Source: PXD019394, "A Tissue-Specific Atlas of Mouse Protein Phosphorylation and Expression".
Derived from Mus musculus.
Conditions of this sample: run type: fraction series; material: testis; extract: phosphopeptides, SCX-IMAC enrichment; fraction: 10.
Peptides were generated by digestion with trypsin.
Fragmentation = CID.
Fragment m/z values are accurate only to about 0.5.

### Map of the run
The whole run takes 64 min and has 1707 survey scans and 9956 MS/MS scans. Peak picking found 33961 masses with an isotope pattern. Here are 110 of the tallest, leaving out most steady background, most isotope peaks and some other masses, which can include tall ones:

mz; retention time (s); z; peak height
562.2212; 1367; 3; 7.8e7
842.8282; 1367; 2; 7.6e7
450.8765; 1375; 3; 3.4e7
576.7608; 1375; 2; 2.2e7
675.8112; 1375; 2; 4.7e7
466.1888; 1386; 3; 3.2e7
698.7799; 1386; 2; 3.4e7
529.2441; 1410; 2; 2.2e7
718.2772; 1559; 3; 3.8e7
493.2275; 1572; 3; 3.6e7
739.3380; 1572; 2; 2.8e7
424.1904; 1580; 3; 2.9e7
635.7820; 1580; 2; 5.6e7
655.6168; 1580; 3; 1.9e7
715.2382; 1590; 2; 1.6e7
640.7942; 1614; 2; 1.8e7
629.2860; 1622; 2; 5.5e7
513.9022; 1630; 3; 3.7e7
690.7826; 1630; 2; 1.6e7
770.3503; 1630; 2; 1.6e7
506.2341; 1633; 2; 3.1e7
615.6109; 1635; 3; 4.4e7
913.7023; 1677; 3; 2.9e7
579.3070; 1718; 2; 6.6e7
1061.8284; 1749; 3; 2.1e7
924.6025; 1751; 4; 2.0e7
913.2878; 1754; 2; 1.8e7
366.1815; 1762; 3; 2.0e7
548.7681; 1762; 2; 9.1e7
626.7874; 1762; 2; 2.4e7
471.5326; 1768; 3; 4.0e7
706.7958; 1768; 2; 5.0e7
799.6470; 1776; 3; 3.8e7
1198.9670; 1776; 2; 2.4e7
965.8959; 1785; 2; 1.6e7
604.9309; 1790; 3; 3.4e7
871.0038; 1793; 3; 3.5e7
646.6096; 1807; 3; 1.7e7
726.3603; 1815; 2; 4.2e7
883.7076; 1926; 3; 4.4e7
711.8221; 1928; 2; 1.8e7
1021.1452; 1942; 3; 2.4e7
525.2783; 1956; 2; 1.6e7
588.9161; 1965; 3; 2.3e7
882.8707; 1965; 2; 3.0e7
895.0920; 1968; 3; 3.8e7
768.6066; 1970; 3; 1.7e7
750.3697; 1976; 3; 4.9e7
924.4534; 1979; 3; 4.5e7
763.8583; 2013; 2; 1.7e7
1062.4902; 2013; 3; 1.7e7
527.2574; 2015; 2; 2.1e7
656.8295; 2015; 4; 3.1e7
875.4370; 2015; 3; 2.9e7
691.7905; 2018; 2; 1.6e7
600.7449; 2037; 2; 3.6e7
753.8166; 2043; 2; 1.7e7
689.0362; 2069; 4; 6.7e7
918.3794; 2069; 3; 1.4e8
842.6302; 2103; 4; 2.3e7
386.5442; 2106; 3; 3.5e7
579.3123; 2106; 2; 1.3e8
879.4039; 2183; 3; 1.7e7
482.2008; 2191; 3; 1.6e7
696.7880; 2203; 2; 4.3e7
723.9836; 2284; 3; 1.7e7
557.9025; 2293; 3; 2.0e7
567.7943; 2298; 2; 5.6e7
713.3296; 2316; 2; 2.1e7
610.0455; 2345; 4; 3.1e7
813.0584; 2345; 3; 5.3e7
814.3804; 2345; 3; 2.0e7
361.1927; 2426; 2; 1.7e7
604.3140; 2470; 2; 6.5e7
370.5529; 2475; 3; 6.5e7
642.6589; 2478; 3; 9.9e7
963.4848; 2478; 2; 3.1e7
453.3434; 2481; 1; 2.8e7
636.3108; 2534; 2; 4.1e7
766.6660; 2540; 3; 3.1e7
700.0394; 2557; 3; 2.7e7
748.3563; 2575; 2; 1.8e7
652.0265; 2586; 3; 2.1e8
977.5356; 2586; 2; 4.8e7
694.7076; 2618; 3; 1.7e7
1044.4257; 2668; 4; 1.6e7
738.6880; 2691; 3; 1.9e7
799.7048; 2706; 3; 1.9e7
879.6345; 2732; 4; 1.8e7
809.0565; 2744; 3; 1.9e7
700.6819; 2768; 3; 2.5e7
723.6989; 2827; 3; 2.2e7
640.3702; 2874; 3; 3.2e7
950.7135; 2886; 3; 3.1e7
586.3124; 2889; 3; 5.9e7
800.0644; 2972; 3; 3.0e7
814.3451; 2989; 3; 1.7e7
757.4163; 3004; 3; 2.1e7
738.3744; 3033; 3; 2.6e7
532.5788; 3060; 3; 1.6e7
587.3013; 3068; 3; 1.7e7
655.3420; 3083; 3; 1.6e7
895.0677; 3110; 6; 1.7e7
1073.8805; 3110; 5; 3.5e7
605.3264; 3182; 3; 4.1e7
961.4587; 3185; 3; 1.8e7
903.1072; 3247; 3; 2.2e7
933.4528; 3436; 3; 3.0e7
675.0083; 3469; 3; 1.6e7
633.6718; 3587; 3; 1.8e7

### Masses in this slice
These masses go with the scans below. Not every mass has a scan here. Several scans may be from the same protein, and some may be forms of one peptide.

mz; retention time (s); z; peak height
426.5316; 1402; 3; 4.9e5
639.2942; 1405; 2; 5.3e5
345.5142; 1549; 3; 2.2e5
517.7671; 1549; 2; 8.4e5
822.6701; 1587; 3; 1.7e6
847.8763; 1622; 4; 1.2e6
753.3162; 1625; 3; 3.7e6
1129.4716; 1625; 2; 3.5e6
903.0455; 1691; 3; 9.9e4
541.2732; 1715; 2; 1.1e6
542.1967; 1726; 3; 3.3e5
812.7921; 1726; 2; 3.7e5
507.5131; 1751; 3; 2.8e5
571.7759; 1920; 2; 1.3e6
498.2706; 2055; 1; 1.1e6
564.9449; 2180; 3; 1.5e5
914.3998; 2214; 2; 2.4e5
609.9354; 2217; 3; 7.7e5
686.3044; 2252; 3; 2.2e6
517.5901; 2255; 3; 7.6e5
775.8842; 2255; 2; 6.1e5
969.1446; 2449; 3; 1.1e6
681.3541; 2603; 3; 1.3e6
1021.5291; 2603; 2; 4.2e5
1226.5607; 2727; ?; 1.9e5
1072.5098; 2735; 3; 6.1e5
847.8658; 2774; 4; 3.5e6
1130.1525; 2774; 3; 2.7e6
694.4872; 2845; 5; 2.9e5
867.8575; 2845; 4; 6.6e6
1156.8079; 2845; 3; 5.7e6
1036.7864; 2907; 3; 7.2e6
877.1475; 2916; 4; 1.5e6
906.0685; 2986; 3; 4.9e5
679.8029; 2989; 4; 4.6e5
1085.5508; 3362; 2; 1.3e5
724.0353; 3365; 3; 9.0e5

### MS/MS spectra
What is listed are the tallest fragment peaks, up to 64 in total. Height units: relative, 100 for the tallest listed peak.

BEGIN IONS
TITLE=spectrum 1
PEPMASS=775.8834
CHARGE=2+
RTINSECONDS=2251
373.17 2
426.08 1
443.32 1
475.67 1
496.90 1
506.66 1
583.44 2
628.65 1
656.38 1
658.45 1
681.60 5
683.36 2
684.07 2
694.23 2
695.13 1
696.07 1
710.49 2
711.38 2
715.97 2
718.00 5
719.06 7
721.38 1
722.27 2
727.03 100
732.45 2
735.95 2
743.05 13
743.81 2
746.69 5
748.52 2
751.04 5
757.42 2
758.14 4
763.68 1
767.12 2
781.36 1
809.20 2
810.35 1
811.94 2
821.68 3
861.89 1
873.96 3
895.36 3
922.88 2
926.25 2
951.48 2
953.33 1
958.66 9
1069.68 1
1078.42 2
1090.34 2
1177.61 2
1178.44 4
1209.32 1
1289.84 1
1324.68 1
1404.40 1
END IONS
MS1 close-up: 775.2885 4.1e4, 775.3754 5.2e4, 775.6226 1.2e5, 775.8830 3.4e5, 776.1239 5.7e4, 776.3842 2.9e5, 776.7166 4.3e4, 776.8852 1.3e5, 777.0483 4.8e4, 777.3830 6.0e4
Annotation:
- b_5, 583.44
- precursor-H3PO4²⁺, 727.03
- y_12²⁺, 732.45
- b_8, 895.36
- b_10-H3PO4, 1078.42
- b_11-H3PO4, 1177.61
- y_10, 1178.44
Leading candidate: SREPLQAINS[Phospho]VEK [0.99]

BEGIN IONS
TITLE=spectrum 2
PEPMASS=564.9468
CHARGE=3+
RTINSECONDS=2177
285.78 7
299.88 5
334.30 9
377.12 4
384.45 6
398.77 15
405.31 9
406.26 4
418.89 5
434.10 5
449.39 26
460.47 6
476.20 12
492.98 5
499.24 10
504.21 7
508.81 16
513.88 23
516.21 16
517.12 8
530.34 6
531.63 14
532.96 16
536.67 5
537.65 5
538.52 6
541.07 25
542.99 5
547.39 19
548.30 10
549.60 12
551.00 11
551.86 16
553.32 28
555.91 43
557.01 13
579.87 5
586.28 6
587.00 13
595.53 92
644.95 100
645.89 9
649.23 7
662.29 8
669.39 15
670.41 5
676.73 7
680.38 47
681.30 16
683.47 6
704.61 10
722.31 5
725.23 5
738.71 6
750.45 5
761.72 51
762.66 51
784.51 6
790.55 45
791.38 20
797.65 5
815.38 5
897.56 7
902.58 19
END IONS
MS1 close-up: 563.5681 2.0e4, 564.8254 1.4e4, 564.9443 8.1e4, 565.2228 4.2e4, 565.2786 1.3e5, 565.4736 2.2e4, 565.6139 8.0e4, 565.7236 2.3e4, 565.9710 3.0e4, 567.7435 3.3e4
Annotation:
- b_9²⁺, 398.77
- y_8²⁺, 449.39
- y_10²⁺ or b_6, 541.07
- b_8, 683.47
- y_14²⁺, 704.61
- y_8, 897.56
Leading candidate: DGLLAAAALT[Phospho]PSAQGTR [0.15] / DGLLAAAALTPSAQGT[Phospho]R [0.15] / IKQC[Carbamidomethyl]VNSTLTEEDR [0.15] / DGLLAAAALTPS[Phospho]AQGTR [0.10]

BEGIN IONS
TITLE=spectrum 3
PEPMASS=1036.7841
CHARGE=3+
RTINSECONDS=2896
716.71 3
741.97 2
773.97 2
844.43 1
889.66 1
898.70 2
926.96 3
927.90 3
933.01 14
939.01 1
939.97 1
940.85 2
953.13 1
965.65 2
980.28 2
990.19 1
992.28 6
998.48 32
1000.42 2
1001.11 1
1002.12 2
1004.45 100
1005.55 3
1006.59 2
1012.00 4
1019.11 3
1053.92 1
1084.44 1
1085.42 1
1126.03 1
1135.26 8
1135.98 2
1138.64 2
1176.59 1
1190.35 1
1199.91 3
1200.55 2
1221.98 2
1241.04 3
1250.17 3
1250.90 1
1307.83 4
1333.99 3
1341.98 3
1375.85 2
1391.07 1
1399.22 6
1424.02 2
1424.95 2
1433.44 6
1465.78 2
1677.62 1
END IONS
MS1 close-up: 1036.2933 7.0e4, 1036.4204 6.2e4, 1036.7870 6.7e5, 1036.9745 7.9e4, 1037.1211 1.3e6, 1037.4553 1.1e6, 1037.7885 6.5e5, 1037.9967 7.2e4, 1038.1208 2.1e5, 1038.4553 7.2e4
Annotation:
- y_23³⁺, 927.90
- y_24-H3PO4³⁺, 933.01
- y_8, 1000.42
- precursor-H3PO4³⁺, 1004.45
- y_19²⁺, 1135.26
- y_21-H2O²⁺, 1241.04
- y_21²⁺, 1250.17
- y_22²⁺, 1307.83
- y_23-H3PO4²⁺, 1341.98
- b_24²⁺, 1433.44
Leading candidate: TLLS[Phospho]DTETEC[Carbamidomethyl]GC[Carbamidomethyl]DDSKTDISWLKEPK [0.45] / TLLSDTET[Phospho]EC[Carbamidomethyl]GC[Carbamidomethyl]DDSKTDISWLKEPK [0.30] / TLLSDT[Phospho]ETEC[Carbamidomethyl]GC[Carbamidomethyl]DDSKTDISWLKEPK [0.10]
Same sequence; the site is what is uncertain.

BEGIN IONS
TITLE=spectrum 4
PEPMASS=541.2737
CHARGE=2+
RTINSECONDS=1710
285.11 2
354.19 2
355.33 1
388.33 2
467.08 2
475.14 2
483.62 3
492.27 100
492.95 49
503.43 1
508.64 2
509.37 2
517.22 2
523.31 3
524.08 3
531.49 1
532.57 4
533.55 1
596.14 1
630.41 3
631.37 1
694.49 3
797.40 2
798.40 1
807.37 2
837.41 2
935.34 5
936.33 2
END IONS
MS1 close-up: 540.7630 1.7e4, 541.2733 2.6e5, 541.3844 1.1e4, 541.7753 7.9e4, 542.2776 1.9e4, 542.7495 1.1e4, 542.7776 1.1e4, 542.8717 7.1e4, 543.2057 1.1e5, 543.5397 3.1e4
Annotation:
- b_2, 285.11
- b_3-H3PO4, 354.19
- y_3, 388.33
- b_4-H3PO4, 467.08
- precursor-H3PO4²⁺, 492.27
- y_5, 630.41
- y_5+i, 631.37
- b_5, 694.49
- y_6, 797.40
- y_6+i, 798.40
- b_6, 807.37
- b_7-H3PO4, 837.41
- b_7, 935.34
- b_7+i, 936.33
Leading candidate: RQS[Phospho]LELQK [0.98]

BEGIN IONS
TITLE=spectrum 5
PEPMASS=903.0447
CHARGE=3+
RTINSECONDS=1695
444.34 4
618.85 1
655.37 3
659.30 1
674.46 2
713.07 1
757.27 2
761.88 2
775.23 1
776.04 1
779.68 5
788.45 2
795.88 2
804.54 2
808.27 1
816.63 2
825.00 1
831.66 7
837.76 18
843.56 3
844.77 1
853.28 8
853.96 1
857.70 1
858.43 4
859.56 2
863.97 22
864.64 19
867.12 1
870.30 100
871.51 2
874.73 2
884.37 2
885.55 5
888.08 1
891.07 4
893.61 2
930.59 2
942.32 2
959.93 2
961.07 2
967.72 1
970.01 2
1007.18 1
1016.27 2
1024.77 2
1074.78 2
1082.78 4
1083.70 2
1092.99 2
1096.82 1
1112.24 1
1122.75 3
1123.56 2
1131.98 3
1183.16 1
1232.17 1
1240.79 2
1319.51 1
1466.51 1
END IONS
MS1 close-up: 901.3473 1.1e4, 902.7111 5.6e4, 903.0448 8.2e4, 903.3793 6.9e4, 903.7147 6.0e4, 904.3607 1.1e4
Annotation:
- y_4, 444.34
- b_13-H3PO4²⁺, 655.37
- y_15-H3PO4²⁺, 757.27
- b_16-H2O²⁺, 864.64
- precursor-H3PO4³⁺, 870.30
- y_17-H3PO4²⁺, 885.55
- b_21-H3PO4²⁺, 1082.78
Leading candidate: IGTHLESTKES[Phospho]GSDGS[Phospho]TAESQPAEK as its M+1 isotope [0.30] / IGTHLESTKESGS[Phospho]DGS[Phospho]TAESQPAEK as its M+1 isotope [0.30] / IGTHLES[Phospho]TKESGSDGS[Phospho]TAESQPAEK as its M+1 isotope [0.05] / IGTHLESTKES[Phospho]GSDGST[Phospho]AESQPAEK as its M+1 isotope [0.05]
Same sequence; the site is what is uncertain.

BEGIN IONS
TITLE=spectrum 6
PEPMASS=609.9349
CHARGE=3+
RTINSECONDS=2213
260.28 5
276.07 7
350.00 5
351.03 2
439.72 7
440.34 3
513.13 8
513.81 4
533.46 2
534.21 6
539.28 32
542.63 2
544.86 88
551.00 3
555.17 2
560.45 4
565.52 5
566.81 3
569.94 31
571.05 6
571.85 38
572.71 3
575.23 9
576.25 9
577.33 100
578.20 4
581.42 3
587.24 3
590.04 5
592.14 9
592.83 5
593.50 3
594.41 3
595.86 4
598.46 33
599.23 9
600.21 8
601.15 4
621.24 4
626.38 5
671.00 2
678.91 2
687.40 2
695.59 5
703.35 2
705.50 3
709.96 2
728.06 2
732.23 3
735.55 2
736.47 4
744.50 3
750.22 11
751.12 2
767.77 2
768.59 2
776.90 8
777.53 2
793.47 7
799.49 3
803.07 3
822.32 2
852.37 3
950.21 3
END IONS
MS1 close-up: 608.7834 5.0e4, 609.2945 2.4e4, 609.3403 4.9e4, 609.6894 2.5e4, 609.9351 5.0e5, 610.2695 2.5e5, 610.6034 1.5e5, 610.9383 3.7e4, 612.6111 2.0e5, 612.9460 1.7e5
Annotation:
- y_2, 276.07
- y_7²⁺, 439.72
- y_8²⁺, 513.13
- y_4, 534.21
- y_13-H3PO4³⁺ or b_8²⁺, 539.28
- b_9-H3PO4²⁺, 555.17
- y_9²⁺, 569.94
- y_13³⁺, 571.85
- precursor-H3PO4³⁺, 577.33
- b_5-H3PO4, 592.14
- y_5, 621.24
- y_10²⁺, 626.38
- y_11²⁺, 709.96
- y_6-H2O, 732.23
- y_6, 750.22
- y_6+i, 751.12
- b_12²⁺, 776.90
- y_12²⁺, 793.47
- b_7-H3PO4, 852.37
- b_7, 950.21
Leading candidate: NKS[Phospho]S[Phospho]LLFKESEETR [0.99]

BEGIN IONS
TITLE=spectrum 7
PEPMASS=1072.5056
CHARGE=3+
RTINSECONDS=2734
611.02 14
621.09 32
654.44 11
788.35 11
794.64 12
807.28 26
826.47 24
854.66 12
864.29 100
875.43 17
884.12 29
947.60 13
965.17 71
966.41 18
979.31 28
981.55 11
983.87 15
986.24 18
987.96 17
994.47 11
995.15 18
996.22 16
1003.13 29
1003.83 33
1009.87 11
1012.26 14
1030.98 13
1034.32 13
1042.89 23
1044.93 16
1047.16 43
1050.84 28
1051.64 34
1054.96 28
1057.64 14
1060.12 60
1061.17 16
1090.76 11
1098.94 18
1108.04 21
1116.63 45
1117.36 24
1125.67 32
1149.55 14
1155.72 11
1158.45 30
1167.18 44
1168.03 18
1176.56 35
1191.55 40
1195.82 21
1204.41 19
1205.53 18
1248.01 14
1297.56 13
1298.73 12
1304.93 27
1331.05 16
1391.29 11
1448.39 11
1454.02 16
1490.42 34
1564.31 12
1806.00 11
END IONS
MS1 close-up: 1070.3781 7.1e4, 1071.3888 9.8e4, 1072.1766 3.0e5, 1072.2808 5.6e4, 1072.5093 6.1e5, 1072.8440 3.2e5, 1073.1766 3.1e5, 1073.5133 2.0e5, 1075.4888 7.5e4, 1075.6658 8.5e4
Annotation:
- y_5, 621.09
- y_7, 807.28
- b_16²⁺, 826.47
- y_8, 864.29
- b_17²⁺, 884.12
- y_9, 965.17
- b_20²⁺, 1012.26
- b_21-H2O²⁺, 1060.12
- b_22-H2O²⁺, 1116.63
- b_22²⁺, 1125.67
- b_23-H2O²⁺, 1167.18
- b_23²⁺, 1176.56
- y_11, 1191.55
- b_24²⁺, 1204.41
- b_25²⁺, 1248.01
- b_26²⁺, 1297.56
Leading candidate: GTEGHQGPLTC[Carbamidomethyl]VATNQDGSLILTGSVDC[Carbamidomethyl]QAK as its M+1 isotope [0.90]

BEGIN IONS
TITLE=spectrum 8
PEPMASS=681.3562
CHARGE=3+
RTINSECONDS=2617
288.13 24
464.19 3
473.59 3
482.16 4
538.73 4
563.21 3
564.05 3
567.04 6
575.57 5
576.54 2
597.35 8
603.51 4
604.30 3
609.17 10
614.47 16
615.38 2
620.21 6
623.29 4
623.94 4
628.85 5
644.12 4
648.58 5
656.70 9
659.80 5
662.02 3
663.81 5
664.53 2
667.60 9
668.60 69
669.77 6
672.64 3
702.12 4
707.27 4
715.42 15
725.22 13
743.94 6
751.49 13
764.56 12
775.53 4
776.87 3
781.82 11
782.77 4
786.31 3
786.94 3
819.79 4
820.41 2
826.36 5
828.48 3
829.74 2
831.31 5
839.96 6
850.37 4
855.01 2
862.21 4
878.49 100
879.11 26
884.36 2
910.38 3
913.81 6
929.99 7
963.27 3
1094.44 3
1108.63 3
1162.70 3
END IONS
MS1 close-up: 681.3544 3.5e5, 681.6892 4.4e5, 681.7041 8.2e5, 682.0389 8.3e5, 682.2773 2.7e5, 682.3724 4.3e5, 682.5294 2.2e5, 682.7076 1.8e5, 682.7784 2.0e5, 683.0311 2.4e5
Annotation:
- b_10²⁺, 609.17
- y_11²⁺, 668.60
- b_6, 707.27
- y_12²⁺, 725.22
- y_13²⁺, 775.53
- y_7, 826.36
- y_14²⁺, 839.96
Leading candidate: TDFETIPQQRPIALPC[Carbamidomethyl]R [0.90]

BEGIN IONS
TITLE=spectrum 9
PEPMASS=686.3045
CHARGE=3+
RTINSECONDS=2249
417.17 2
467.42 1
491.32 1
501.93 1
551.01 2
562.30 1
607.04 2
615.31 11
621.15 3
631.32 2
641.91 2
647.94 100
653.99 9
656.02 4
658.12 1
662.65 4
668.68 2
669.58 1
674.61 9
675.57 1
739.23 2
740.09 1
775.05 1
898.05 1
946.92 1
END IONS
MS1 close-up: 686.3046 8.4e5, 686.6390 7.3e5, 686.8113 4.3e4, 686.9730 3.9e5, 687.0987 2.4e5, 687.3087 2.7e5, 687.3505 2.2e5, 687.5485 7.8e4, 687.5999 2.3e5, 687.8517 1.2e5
Annotation:
- y_11-H3PO4²⁺, 607.04
- precursor-H3PO4³⁺, 653.99
- y_11²⁺, 656.02
Leading candidate: EGNHAAS[Phospho]PLSLSS[Phospho]EKIEK [0.30] / EGNHAAS[Phospho]PLS[Phospho]LSSEKIEK [0.30] / EGNHAAS[Phospho]PLSLS[Phospho]SEKIEK [0.30]
Same sequence; the site is what is uncertain.

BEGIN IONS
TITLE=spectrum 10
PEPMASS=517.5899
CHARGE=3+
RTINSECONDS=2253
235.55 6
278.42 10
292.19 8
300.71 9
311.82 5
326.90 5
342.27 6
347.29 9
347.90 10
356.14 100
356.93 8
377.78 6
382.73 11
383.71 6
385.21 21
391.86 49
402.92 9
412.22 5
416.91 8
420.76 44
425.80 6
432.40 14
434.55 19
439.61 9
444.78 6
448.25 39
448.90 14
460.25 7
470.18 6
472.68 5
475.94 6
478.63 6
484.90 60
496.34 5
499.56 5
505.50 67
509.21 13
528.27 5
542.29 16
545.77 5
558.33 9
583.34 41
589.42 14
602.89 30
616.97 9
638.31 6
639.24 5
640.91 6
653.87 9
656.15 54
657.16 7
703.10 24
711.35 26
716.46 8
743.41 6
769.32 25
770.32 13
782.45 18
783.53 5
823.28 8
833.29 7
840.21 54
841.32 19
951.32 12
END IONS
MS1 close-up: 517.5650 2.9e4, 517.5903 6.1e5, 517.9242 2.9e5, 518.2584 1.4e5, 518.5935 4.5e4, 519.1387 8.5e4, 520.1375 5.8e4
Annotation:
- b_4²⁺, 235.55
- b_5²⁺, 292.19
- b_6-H2O²⁺, 347.29
- b_6²⁺, 356.14
- b_7-H2O²⁺, 382.73
- y_6²⁺, 385.21
- b_7²⁺, 391.86
- y_7²⁺, 420.76
- b_8²⁺, 448.25
- b_4, 470.18
- b_9²⁺, 505.50
- y_4, 542.29
- y_5-H3PO4, 558.33
- b_5, 583.34
- b_12-H3PO4²⁺, 653.87
- y_5, 656.15
- y_5+i, 657.16
- b_12²⁺, 703.10
- b_6, 711.35
- y_6, 769.32
- y_6+i, 770.32
- b_7, 782.45
- b_7+i, 783.53
- y_7, 840.21
- y_7+i, 841.32
Leading candidate: SREPLQAINS[Phospho]VEK [0.99]

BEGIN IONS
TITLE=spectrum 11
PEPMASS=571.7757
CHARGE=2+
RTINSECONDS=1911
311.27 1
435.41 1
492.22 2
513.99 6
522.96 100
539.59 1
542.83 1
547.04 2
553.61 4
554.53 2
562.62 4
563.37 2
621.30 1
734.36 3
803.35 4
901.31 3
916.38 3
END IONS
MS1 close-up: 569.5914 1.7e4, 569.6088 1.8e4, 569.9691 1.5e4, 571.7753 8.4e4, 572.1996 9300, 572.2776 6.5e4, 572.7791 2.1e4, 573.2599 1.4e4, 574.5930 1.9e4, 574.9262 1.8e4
Annotation: no assignments
Leading candidate: not identified

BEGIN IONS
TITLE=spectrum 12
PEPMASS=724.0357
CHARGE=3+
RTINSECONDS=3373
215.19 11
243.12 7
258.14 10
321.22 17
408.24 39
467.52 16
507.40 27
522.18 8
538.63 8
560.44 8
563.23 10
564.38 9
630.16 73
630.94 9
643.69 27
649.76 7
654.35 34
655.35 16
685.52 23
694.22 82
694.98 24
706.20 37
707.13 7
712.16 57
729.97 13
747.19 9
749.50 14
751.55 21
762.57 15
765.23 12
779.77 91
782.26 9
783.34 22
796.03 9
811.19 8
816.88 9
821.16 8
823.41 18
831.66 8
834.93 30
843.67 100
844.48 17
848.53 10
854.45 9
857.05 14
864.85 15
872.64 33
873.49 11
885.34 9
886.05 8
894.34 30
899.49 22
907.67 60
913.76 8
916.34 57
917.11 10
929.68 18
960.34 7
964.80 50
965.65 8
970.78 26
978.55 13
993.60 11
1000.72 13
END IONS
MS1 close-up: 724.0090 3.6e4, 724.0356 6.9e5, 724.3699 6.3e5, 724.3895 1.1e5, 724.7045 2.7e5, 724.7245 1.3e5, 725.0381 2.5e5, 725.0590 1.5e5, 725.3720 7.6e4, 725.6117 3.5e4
Annotation:
- a_2, 215.19
- b_2, 243.12
- y_3, 321.22
- y_4, 408.24
- y_5, 507.40
- y_11²⁺, 630.16
- b_11-H2O²⁺, 649.76
- y_6, 654.35
- y_6+i, 655.35
- b_12-H2O²⁺ or y_12-H2O²⁺, 685.52
- y_12²⁺ or b_12²⁺, 694.22
- y_13²⁺, 729.97
- y_14²⁺, 779.77
- y_7, 783.34
- b_14-H2O²⁺, 823.41
- y_15²⁺, 843.67
- y_8, 854.45
- y_16²⁺, 907.67
- y_17²⁺, 964.80
Leading candidate: ELLEQVAEFEKAEFVSSSK [0.99]

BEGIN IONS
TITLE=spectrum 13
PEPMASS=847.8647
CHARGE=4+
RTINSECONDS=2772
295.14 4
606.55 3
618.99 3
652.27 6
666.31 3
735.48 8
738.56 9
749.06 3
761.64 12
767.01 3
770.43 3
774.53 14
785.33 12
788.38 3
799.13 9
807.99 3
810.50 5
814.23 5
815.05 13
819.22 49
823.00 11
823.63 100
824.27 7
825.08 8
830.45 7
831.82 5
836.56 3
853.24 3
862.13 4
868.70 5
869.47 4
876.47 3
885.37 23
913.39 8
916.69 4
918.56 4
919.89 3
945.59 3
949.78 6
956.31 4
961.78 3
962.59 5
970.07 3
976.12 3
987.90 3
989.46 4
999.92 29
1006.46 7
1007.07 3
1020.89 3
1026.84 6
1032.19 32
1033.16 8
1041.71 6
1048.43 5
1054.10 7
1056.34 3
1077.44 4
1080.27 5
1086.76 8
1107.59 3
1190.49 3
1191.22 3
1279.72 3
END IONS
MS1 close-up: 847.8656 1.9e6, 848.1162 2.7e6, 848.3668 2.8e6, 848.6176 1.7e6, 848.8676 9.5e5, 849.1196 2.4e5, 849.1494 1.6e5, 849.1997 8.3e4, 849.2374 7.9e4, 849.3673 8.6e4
Annotation:
- b_2, 295.14
- b_5, 652.27
- y_19³⁺, 738.56
- y_20-H3PO4³⁺ or b_13-H3PO4²⁺, 761.64
- y_13²⁺, 785.33
- y_21-H3PO4³⁺, 799.13
- precursor-H3PO4⁴⁺, 823.63
- y_15²⁺, 885.37
- y_23³⁺, 913.39
- b_17-H3PO4²⁺, 976.12
- y_17²⁺, 1006.46
- y_26³⁺, 1032.19
- y_27³⁺, 1086.76
- y_20²⁺, 1190.49
Leading candidate: MYLEDDELS[Phospho]NSNEAEVEEAEEREHLLSK [0.50] / MYLEDDELSNS[Phospho]NEAEVEEAEEREHLLSK [0.40]
Same sequence; the site is what is uncertain.

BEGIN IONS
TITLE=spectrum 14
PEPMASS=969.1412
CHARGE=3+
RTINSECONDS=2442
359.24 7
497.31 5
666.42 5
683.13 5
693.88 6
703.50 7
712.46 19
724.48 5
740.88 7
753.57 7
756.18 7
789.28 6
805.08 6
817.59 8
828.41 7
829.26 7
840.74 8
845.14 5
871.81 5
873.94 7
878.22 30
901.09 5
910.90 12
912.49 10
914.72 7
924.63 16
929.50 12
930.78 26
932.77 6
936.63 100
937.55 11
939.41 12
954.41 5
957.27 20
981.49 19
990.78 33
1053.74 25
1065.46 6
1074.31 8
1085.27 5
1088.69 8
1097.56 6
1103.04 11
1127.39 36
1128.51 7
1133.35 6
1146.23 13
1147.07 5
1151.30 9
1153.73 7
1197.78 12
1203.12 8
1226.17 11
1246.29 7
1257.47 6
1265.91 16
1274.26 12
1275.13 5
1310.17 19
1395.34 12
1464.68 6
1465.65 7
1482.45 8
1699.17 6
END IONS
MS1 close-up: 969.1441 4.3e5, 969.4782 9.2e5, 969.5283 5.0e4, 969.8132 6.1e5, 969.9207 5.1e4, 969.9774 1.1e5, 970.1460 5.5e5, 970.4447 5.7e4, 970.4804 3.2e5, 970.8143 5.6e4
Annotation:
- y_13²⁺, 712.46
- b_17-H3PO4²⁺, 805.08
- y_15²⁺, 829.26
- b_18-H3PO4²⁺, 840.74
- y_25³⁺, 873.94
- y_16²⁺, 878.22
- precursor-H3PO4³⁺, 936.63
- y_18-H2O²⁺, 981.49
- y_18²⁺, 990.78
- y_20-H3PO4²⁺, 1053.74
- y_19²⁺, 1074.31
- y_20²⁺, 1103.04
- y_10, 1127.39
- y_10+i, 1128.51
- b_12-H2O, 1133.35
- y_21²⁺, 1146.23
- b_12, 1151.30
- y_22-H3PO4²⁺, 1153.73
- y_23²⁺, 1246.29
- b_25²⁺ or y_24²⁺, 1274.26
- y_25²⁺, 1310.17
- b_14, 1395.34
- b_15, 1482.45
Leading candidate: TGQAGSLSGS[Phospho]PKPFSPQAPTPIMTKPDK [0.80] / TGQAGSLS[Phospho]GSPKPFSPQAPTPIMTKPDK [0.10] / TGQAGSLSGSPKPFS[Phospho]PQAPTPIMTKPDK [0.05]
Same sequence; the site is what is uncertain.

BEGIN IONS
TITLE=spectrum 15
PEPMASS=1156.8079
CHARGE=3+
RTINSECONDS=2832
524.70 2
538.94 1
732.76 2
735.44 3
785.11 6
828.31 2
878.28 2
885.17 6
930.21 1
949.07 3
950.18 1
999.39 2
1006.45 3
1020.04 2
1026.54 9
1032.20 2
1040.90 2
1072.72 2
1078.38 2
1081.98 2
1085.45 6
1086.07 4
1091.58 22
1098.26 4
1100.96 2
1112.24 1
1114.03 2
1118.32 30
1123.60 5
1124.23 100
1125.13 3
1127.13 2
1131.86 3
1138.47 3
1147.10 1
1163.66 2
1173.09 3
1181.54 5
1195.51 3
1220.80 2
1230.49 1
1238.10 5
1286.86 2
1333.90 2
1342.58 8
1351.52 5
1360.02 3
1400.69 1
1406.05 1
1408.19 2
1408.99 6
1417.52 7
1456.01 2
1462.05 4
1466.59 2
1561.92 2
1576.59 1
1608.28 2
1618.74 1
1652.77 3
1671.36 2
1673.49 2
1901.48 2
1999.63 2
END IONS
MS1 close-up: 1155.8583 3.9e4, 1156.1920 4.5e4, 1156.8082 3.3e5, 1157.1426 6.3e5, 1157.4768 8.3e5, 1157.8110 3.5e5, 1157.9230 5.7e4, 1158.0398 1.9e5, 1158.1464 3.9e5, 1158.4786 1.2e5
Annotation:
- y_12²⁺, 735.44
- y_13²⁺, 785.11
- y_15²⁺, 885.17
- y_17²⁺, 1006.45
- y_26-H3PO4³⁺, 1026.54
- y_18-H3PO4²⁺, 1040.90
- y_19-H3PO4²⁺, 1098.26
- y_9-NH3, 1123.60
- precursor-H3PO4³⁺, 1124.23
- y_20-H3PO4²⁺, 1181.54
- y_21-H3PO4²⁺, 1238.10
- y_22-H2O²⁺, 1342.58
- y_22²⁺, 1351.52
- y_23-H3PO4²⁺, 1360.02
- y_23²⁺, 1408.99
- y_24-H3PO4²⁺, 1417.52
- b_24-H3PO4²⁺, 1456.01
- b_25²⁺, 1561.92
- b_27-H2O²⁺, 1652.77
Leading candidate: MYLEDDELS[Phospho]NS[Phospho]NEAEVEEAEEREHLLSK [0.99]

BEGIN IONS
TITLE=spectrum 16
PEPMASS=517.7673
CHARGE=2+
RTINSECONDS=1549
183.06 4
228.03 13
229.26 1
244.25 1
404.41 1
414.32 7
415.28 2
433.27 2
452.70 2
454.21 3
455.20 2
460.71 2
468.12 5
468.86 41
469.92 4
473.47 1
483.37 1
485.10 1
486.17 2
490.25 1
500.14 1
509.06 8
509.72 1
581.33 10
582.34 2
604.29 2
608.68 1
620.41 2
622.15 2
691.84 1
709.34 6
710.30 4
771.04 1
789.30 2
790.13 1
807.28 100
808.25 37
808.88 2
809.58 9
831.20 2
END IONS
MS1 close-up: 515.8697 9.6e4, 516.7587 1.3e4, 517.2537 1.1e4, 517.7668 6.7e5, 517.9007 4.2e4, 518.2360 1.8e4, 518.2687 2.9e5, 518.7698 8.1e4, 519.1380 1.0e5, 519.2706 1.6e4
Annotation:
- b_2, 228.03
- y_4, 414.32
- y_4+i, 415.28
- b_4, 454.21
- y_8²⁺, 468.12
- precursor-H3PO4²⁺, 468.86
- y_5, 581.33
- y_5+i, 582.34
- b_5-NH3, 604.29
- y_7-H3PO4, 709.34
- y_7-H2O, 789.30
- y_7-H2O+i, 790.13
- y_7, 807.28
- y_7+i, 808.25
Leading candidate: VKPES[Phospho]PIGK [0.99]

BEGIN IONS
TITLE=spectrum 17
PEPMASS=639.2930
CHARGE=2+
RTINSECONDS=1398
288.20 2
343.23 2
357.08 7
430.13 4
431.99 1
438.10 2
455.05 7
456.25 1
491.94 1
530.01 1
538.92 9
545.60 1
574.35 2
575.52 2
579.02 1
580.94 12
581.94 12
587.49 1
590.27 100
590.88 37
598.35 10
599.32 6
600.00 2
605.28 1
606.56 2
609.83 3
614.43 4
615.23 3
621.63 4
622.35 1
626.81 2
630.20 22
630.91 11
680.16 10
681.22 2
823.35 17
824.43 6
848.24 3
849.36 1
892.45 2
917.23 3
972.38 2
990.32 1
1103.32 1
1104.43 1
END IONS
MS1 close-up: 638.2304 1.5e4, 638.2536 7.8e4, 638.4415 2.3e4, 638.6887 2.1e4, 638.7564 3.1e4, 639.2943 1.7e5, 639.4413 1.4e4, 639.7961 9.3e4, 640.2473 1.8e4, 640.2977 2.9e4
Annotation:
- b_2, 288.20
- b_3-H3PO4, 357.08
- y_4, 430.13
- b_3, 455.05
- b_3+i, 456.25
- precursor-H3PO4²⁺, 590.27
- y_6, 598.35
- precursor-H2O²⁺, 630.20
- precursor-NH3²⁺, 630.91
- b_5, 680.16
- b_5+i, 681.22
- y_8, 823.35
- y_8+i, 824.43
- b_7, 848.24
- b_7+i, 849.36
- y_9-H3PO4, 892.45
- b_8-H2O, 917.23
Leading candidate: MRS[Phospho]PQPASPAR [0.99]

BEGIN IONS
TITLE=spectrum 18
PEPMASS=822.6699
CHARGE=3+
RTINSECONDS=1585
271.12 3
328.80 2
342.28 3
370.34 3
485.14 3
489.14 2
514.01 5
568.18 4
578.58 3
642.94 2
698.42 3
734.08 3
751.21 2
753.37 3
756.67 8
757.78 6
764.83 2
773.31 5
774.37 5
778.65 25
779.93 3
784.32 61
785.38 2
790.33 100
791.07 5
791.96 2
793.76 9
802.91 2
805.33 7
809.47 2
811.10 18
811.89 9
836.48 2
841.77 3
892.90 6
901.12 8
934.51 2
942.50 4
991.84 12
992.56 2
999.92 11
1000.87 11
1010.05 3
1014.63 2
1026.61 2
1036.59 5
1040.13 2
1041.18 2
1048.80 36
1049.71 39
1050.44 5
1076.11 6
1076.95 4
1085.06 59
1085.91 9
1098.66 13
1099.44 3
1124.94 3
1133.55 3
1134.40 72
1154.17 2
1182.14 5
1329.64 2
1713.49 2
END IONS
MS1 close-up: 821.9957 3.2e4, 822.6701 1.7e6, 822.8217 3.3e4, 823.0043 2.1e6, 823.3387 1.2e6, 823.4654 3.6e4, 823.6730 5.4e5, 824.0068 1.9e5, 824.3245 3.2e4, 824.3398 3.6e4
Annotation:
- b_3, 271.12
- y_6-H3PO4²⁺, 328.80
- b_4, 370.34
- y_9²⁺, 514.01
- b_6-H3PO4, 568.18
- y_10²⁺, 578.58
- y_11²⁺, 642.94
- y_12-H2O²⁺, 698.42
- y_19³⁺, 756.67
- precursor-H3PO4³⁺, 790.33
- y_14²⁺, 836.48
- y_15²⁺, 901.12
- y_17-H3PO4²⁺, 999.92
- y_9, 1026.61
- y_17²⁺, 1048.80
- y_18-H3PO4²⁺, 1049.71
- y_19-H3PO4²⁺, 1085.06
- y_18²⁺, 1098.66
- y_19-H2O²⁺, 1124.94
- y_19²⁺, 1134.40
Leading candidate: AQAVS[Phospho]EEEEEEEGQSSS[Phospho]PKKK [0.65] / AQAVS[Phospho]EEEEEEEGQSS[Phospho]SPKKK [0.20] / AQAVS[Phospho]EEEEEEEGQS[Phospho]SSPKKK [0.10]
Same sequence; the site is what is uncertain.

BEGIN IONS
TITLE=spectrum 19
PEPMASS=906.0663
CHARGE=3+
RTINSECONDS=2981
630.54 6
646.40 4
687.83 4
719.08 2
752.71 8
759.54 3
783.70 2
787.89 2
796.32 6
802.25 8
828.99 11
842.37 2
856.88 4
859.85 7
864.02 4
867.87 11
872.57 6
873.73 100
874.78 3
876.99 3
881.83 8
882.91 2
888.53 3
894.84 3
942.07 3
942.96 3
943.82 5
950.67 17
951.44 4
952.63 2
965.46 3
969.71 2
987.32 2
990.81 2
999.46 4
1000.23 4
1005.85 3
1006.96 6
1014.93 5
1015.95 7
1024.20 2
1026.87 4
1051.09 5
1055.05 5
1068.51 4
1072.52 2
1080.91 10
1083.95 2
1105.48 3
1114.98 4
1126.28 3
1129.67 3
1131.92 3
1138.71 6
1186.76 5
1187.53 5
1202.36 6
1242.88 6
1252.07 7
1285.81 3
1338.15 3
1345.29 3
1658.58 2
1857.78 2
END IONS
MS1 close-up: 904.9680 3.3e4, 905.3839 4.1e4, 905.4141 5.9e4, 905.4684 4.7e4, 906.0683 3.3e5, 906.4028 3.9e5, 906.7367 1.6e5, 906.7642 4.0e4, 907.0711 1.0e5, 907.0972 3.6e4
Annotation:
- y_11²⁺, 630.54
- y_5, 646.40
- y_12²⁺, 687.83
- y_13²⁺, 752.71
- y_6, 759.54
- y_14²⁺, 802.25
- y_21-H2O³⁺, 828.99
- y_22³⁺, 867.87
- y_7, 872.57
- precursor-H3PO4³⁺, 873.73
- y_16²⁺, 942.96
- y_17-H3PO4²⁺, 950.67
- y_18-H3PO4²⁺, 1014.93
- y_19-H3PO4²⁺, 1080.91
- y_19²⁺, 1129.67
- b_22²⁺, 1285.81
Leading candidate: DVEDMELS[Phospho]DVEDDGSKIIVEDRK [0.98]

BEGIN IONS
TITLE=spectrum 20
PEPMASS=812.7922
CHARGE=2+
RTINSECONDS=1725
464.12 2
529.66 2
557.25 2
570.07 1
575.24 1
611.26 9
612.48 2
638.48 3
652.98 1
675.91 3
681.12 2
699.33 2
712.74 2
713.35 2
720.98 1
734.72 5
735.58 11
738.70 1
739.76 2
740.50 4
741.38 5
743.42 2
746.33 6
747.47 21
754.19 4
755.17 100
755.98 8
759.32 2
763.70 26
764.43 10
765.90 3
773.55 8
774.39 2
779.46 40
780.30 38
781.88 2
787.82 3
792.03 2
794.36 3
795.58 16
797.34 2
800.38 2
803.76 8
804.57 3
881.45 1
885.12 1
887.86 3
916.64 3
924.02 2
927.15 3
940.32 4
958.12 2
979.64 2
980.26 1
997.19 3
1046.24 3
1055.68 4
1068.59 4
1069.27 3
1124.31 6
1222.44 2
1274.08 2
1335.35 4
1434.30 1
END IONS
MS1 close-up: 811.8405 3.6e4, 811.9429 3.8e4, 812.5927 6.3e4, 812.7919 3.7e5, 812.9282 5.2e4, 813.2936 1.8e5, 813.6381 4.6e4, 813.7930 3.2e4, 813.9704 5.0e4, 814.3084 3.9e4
Annotation:
- y_4, 611.26
- y_10²⁺, 675.91
- y_5, 740.50
- precursor-H3PO4²⁺, 763.70
- y_6-NH3, 794.36
- b_6-NH3, 797.34
- precursor-H2O²⁺, 803.76
- b_8-H3PO4, 916.64
- y_7, 940.32
- y_8, 1055.68
- y_9-H3PO4, 1124.31
- y_9, 1222.44
Leading candidate: C[Carbamidomethyl]NKS[Phospho]DEAEFC[Carbamidomethyl]ER [0.99]

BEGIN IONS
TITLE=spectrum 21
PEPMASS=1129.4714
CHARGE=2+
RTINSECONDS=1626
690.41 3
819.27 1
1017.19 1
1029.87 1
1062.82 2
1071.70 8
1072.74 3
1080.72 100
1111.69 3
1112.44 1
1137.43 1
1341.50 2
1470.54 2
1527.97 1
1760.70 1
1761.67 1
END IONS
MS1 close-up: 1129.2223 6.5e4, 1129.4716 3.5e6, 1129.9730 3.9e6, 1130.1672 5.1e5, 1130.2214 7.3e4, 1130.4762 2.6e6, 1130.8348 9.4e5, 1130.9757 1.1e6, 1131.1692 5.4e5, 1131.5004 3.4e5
Annotation:
- y_7, 690.41
- precursor-H3PO4²⁺, 1080.72
- b_12-H3PO4, 1341.50
- b_13-H3PO4, 1470.54
- y_16-H3PO4, 1761.67
Leading candidate: KAQAVS[Phospho]EEEEEEEGQSSSPK [0.85]

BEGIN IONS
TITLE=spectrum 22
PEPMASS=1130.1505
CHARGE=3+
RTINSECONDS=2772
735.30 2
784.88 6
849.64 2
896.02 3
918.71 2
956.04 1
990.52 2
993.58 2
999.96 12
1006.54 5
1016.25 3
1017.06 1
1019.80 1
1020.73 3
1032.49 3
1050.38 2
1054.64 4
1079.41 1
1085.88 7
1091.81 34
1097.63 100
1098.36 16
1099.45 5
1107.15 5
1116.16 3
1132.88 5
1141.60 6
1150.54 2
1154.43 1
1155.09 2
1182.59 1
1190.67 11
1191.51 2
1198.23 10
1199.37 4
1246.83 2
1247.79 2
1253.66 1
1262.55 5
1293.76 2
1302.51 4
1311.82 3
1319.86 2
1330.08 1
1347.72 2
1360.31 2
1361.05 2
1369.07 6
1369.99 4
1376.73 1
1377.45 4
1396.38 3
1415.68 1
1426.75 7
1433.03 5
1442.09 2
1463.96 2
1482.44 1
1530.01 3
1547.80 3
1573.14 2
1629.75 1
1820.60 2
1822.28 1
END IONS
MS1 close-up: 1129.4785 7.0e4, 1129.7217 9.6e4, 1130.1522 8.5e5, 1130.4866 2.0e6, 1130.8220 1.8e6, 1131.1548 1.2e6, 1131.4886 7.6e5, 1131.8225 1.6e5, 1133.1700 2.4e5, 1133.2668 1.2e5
Against scan 15, the neutral mass is about 79.97 Da lighter. Shared peaks include scan 15's y_13²⁺ and y_17²⁺. Moved by the same mass, divided by the ion's charge: that scan's y_22²⁺ to 1311.82, y_23²⁺ to 1369.07.
Annotation:
- y_13²⁺, 784.88
- y_8-H2O, 993.58
- y_17²⁺, 1006.54
- precursor-H3PO4³⁺, 1097.63
- y_19-H2O²⁺ or y_19-NH3²⁺, 1098.36
- y_19²⁺, 1107.15
- b_19-H2O²⁺, 1116.16
- y_20-H3PO4²⁺, 1141.60
- y_20²⁺, 1190.67
- y_21-H3PO4²⁺, 1198.23
- y_22²⁺, 1311.82
- y_23²⁺, 1369.07
- b_11, 1377.45
- y_24²⁺, 1426.75
- y_25-H3PO4²⁺, 1442.09
- y_26²⁺, 1547.80
- b_15, 1820.60
Leading candidate: MYLEDDELS[Phospho]NSNEAEVEEAEEREHLLSK [0.75] / MYLEDDELSNS[Phospho]NEAEVEEAEEREHLLSK [0.20]
Same sequence; the site is what is uncertain.

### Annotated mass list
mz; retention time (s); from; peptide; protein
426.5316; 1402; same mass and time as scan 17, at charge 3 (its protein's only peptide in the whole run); MRS[Phospho]PQPASPAR; Synpo (or a close relative) (rests on one peptide)
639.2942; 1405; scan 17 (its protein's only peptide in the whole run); MRS[Phospho]PQPASPAR; Synpo (or a close relative) (rests on one peptide)
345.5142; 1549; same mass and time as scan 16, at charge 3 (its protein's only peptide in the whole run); VKPES[Phospho]PIGK; Brip1 (rests on one peptide)
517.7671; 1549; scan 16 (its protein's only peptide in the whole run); VKPES[Phospho]PIGK; Brip1 (rests on one peptide)
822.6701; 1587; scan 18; AQAVS[Phospho]EEEEEEEGQSSS[Phospho]PKKK (site uncertain); Ddx24
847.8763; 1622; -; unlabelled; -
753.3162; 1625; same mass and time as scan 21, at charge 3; KAQAVS[Phospho]EEEEEEEGQSSSPK; Ddx24
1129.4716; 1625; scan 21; KAQAVS[Phospho]EEEEEEEGQSSSPK; Ddx24
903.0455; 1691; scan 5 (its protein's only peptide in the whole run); IGTHLESTKES[Phospho]GSDGS[Phospho]TAESQPAEK as its M+1 isotope (only a guess); Dnttip2, if the peptide is right (rests on one peptide)
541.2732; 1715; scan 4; RQS[Phospho]LELQK; Baz1b
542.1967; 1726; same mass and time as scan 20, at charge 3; C[Carbamidomethyl]NKS[Phospho]DEAEFC[Carbamidomethyl]ER; Sycp2
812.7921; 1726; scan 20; C[Carbamidomethyl]NKS[Phospho]DEAEFC[Carbamidomethyl]ER; Sycp2
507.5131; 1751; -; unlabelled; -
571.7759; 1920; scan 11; unlabelled; -
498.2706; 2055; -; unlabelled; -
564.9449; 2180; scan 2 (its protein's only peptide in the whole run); DGLLAAAALT[Phospho]PSAQGTR (only a guess); Ahctf1, if the peptide is right (rests on one peptide)
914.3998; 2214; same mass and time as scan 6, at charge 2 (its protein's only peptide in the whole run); NKS[Phospho]S[Phospho]LLFKESEETR; Fnip1 (rests on one peptide)
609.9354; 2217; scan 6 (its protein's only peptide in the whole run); NKS[Phospho]S[Phospho]LLFKESEETR; Fnip1 (rests on one peptide)
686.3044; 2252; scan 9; EGNHAAS[Phospho]PLSLSS[Phospho]EKIEK (site uncertain); Sycp2
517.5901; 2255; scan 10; SREPLQAINS[Phospho]VEK; Sycp2
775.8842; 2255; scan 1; SREPLQAINS[Phospho]VEK; Sycp2
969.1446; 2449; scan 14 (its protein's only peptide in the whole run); TGQAGSLSGS[Phospho]PKPFSPQAPTPIMTKPDK (site uncertain); Zmynd8 (rests on one peptide)
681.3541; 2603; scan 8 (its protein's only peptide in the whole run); TDFETIPQQRPIALPC[Carbamidomethyl]R; Fam221a (rests on one peptide)
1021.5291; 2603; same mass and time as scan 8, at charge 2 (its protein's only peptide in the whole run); TDFETIPQQRPIALPC[Carbamidomethyl]R; Fam221a (rests on one peptide)
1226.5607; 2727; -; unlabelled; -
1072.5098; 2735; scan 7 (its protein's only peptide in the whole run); GTEGHQGPLTC[Carbamidomethyl]VATNQDGSLILTGSVDC[Carbamidomethyl]QAK as its M+1 isotope; Aamp (rests on one peptide)
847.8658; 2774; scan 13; MYLEDDELS[Phospho]NSNEAEVEEAEEREHLLSK (site uncertain); Sycp2
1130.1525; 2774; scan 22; MYLEDDELS[Phospho]NSNEAEVEEAEEREHLLSK (site uncertain); Sycp2
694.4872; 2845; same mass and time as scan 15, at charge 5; MYLEDDELS[Phospho]NS[Phospho]NEAEVEEAEEREHLLSK; Sycp2
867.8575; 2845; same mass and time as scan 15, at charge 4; MYLEDDELS[Phospho]NS[Phospho]NEAEVEEAEEREHLLSK; Sycp2
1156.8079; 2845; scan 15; MYLEDDELS[Phospho]NS[Phospho]NEAEVEEAEEREHLLSK; Sycp2
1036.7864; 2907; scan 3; TLLS[Phospho]DTETEC[Carbamidomethyl]GC[Carbamidomethyl]DDSKTDISWLKEPK (site uncertain); Sycp2
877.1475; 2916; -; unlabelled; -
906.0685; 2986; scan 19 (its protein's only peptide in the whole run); DVEDMELS[Phospho]DVEDDGSKIIVEDRK; Rprd2 (rests on one peptide)
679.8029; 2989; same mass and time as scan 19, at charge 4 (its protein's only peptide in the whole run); DVEDMELS[Phospho]DVEDDGSKIIVEDRK; Rprd2 (rests on one peptide)
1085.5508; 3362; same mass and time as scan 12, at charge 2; ELLEQVAEFEKAEFVSSSK; Lztfl1
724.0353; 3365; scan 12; ELLEQVAEFEKAEFVSSSK; Lztfl1

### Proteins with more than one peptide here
- Scans 1, 3, 9, 10, 13, 15, 20 and 22: 5 peptides of Synaptonemal complex protein 2 (Sycp2, Q9CUU3). These scans cover residues 500-512, 665-676, 911-936, 1226-1243 and 1267-1294 of its 1500 residues.
- Scans 18 and 21: 2 peptides of ATP-dependent RNA helicase DDX24 (Ddx24, Q9ESV0). These scans cover residues 75-96 of its 857 residues.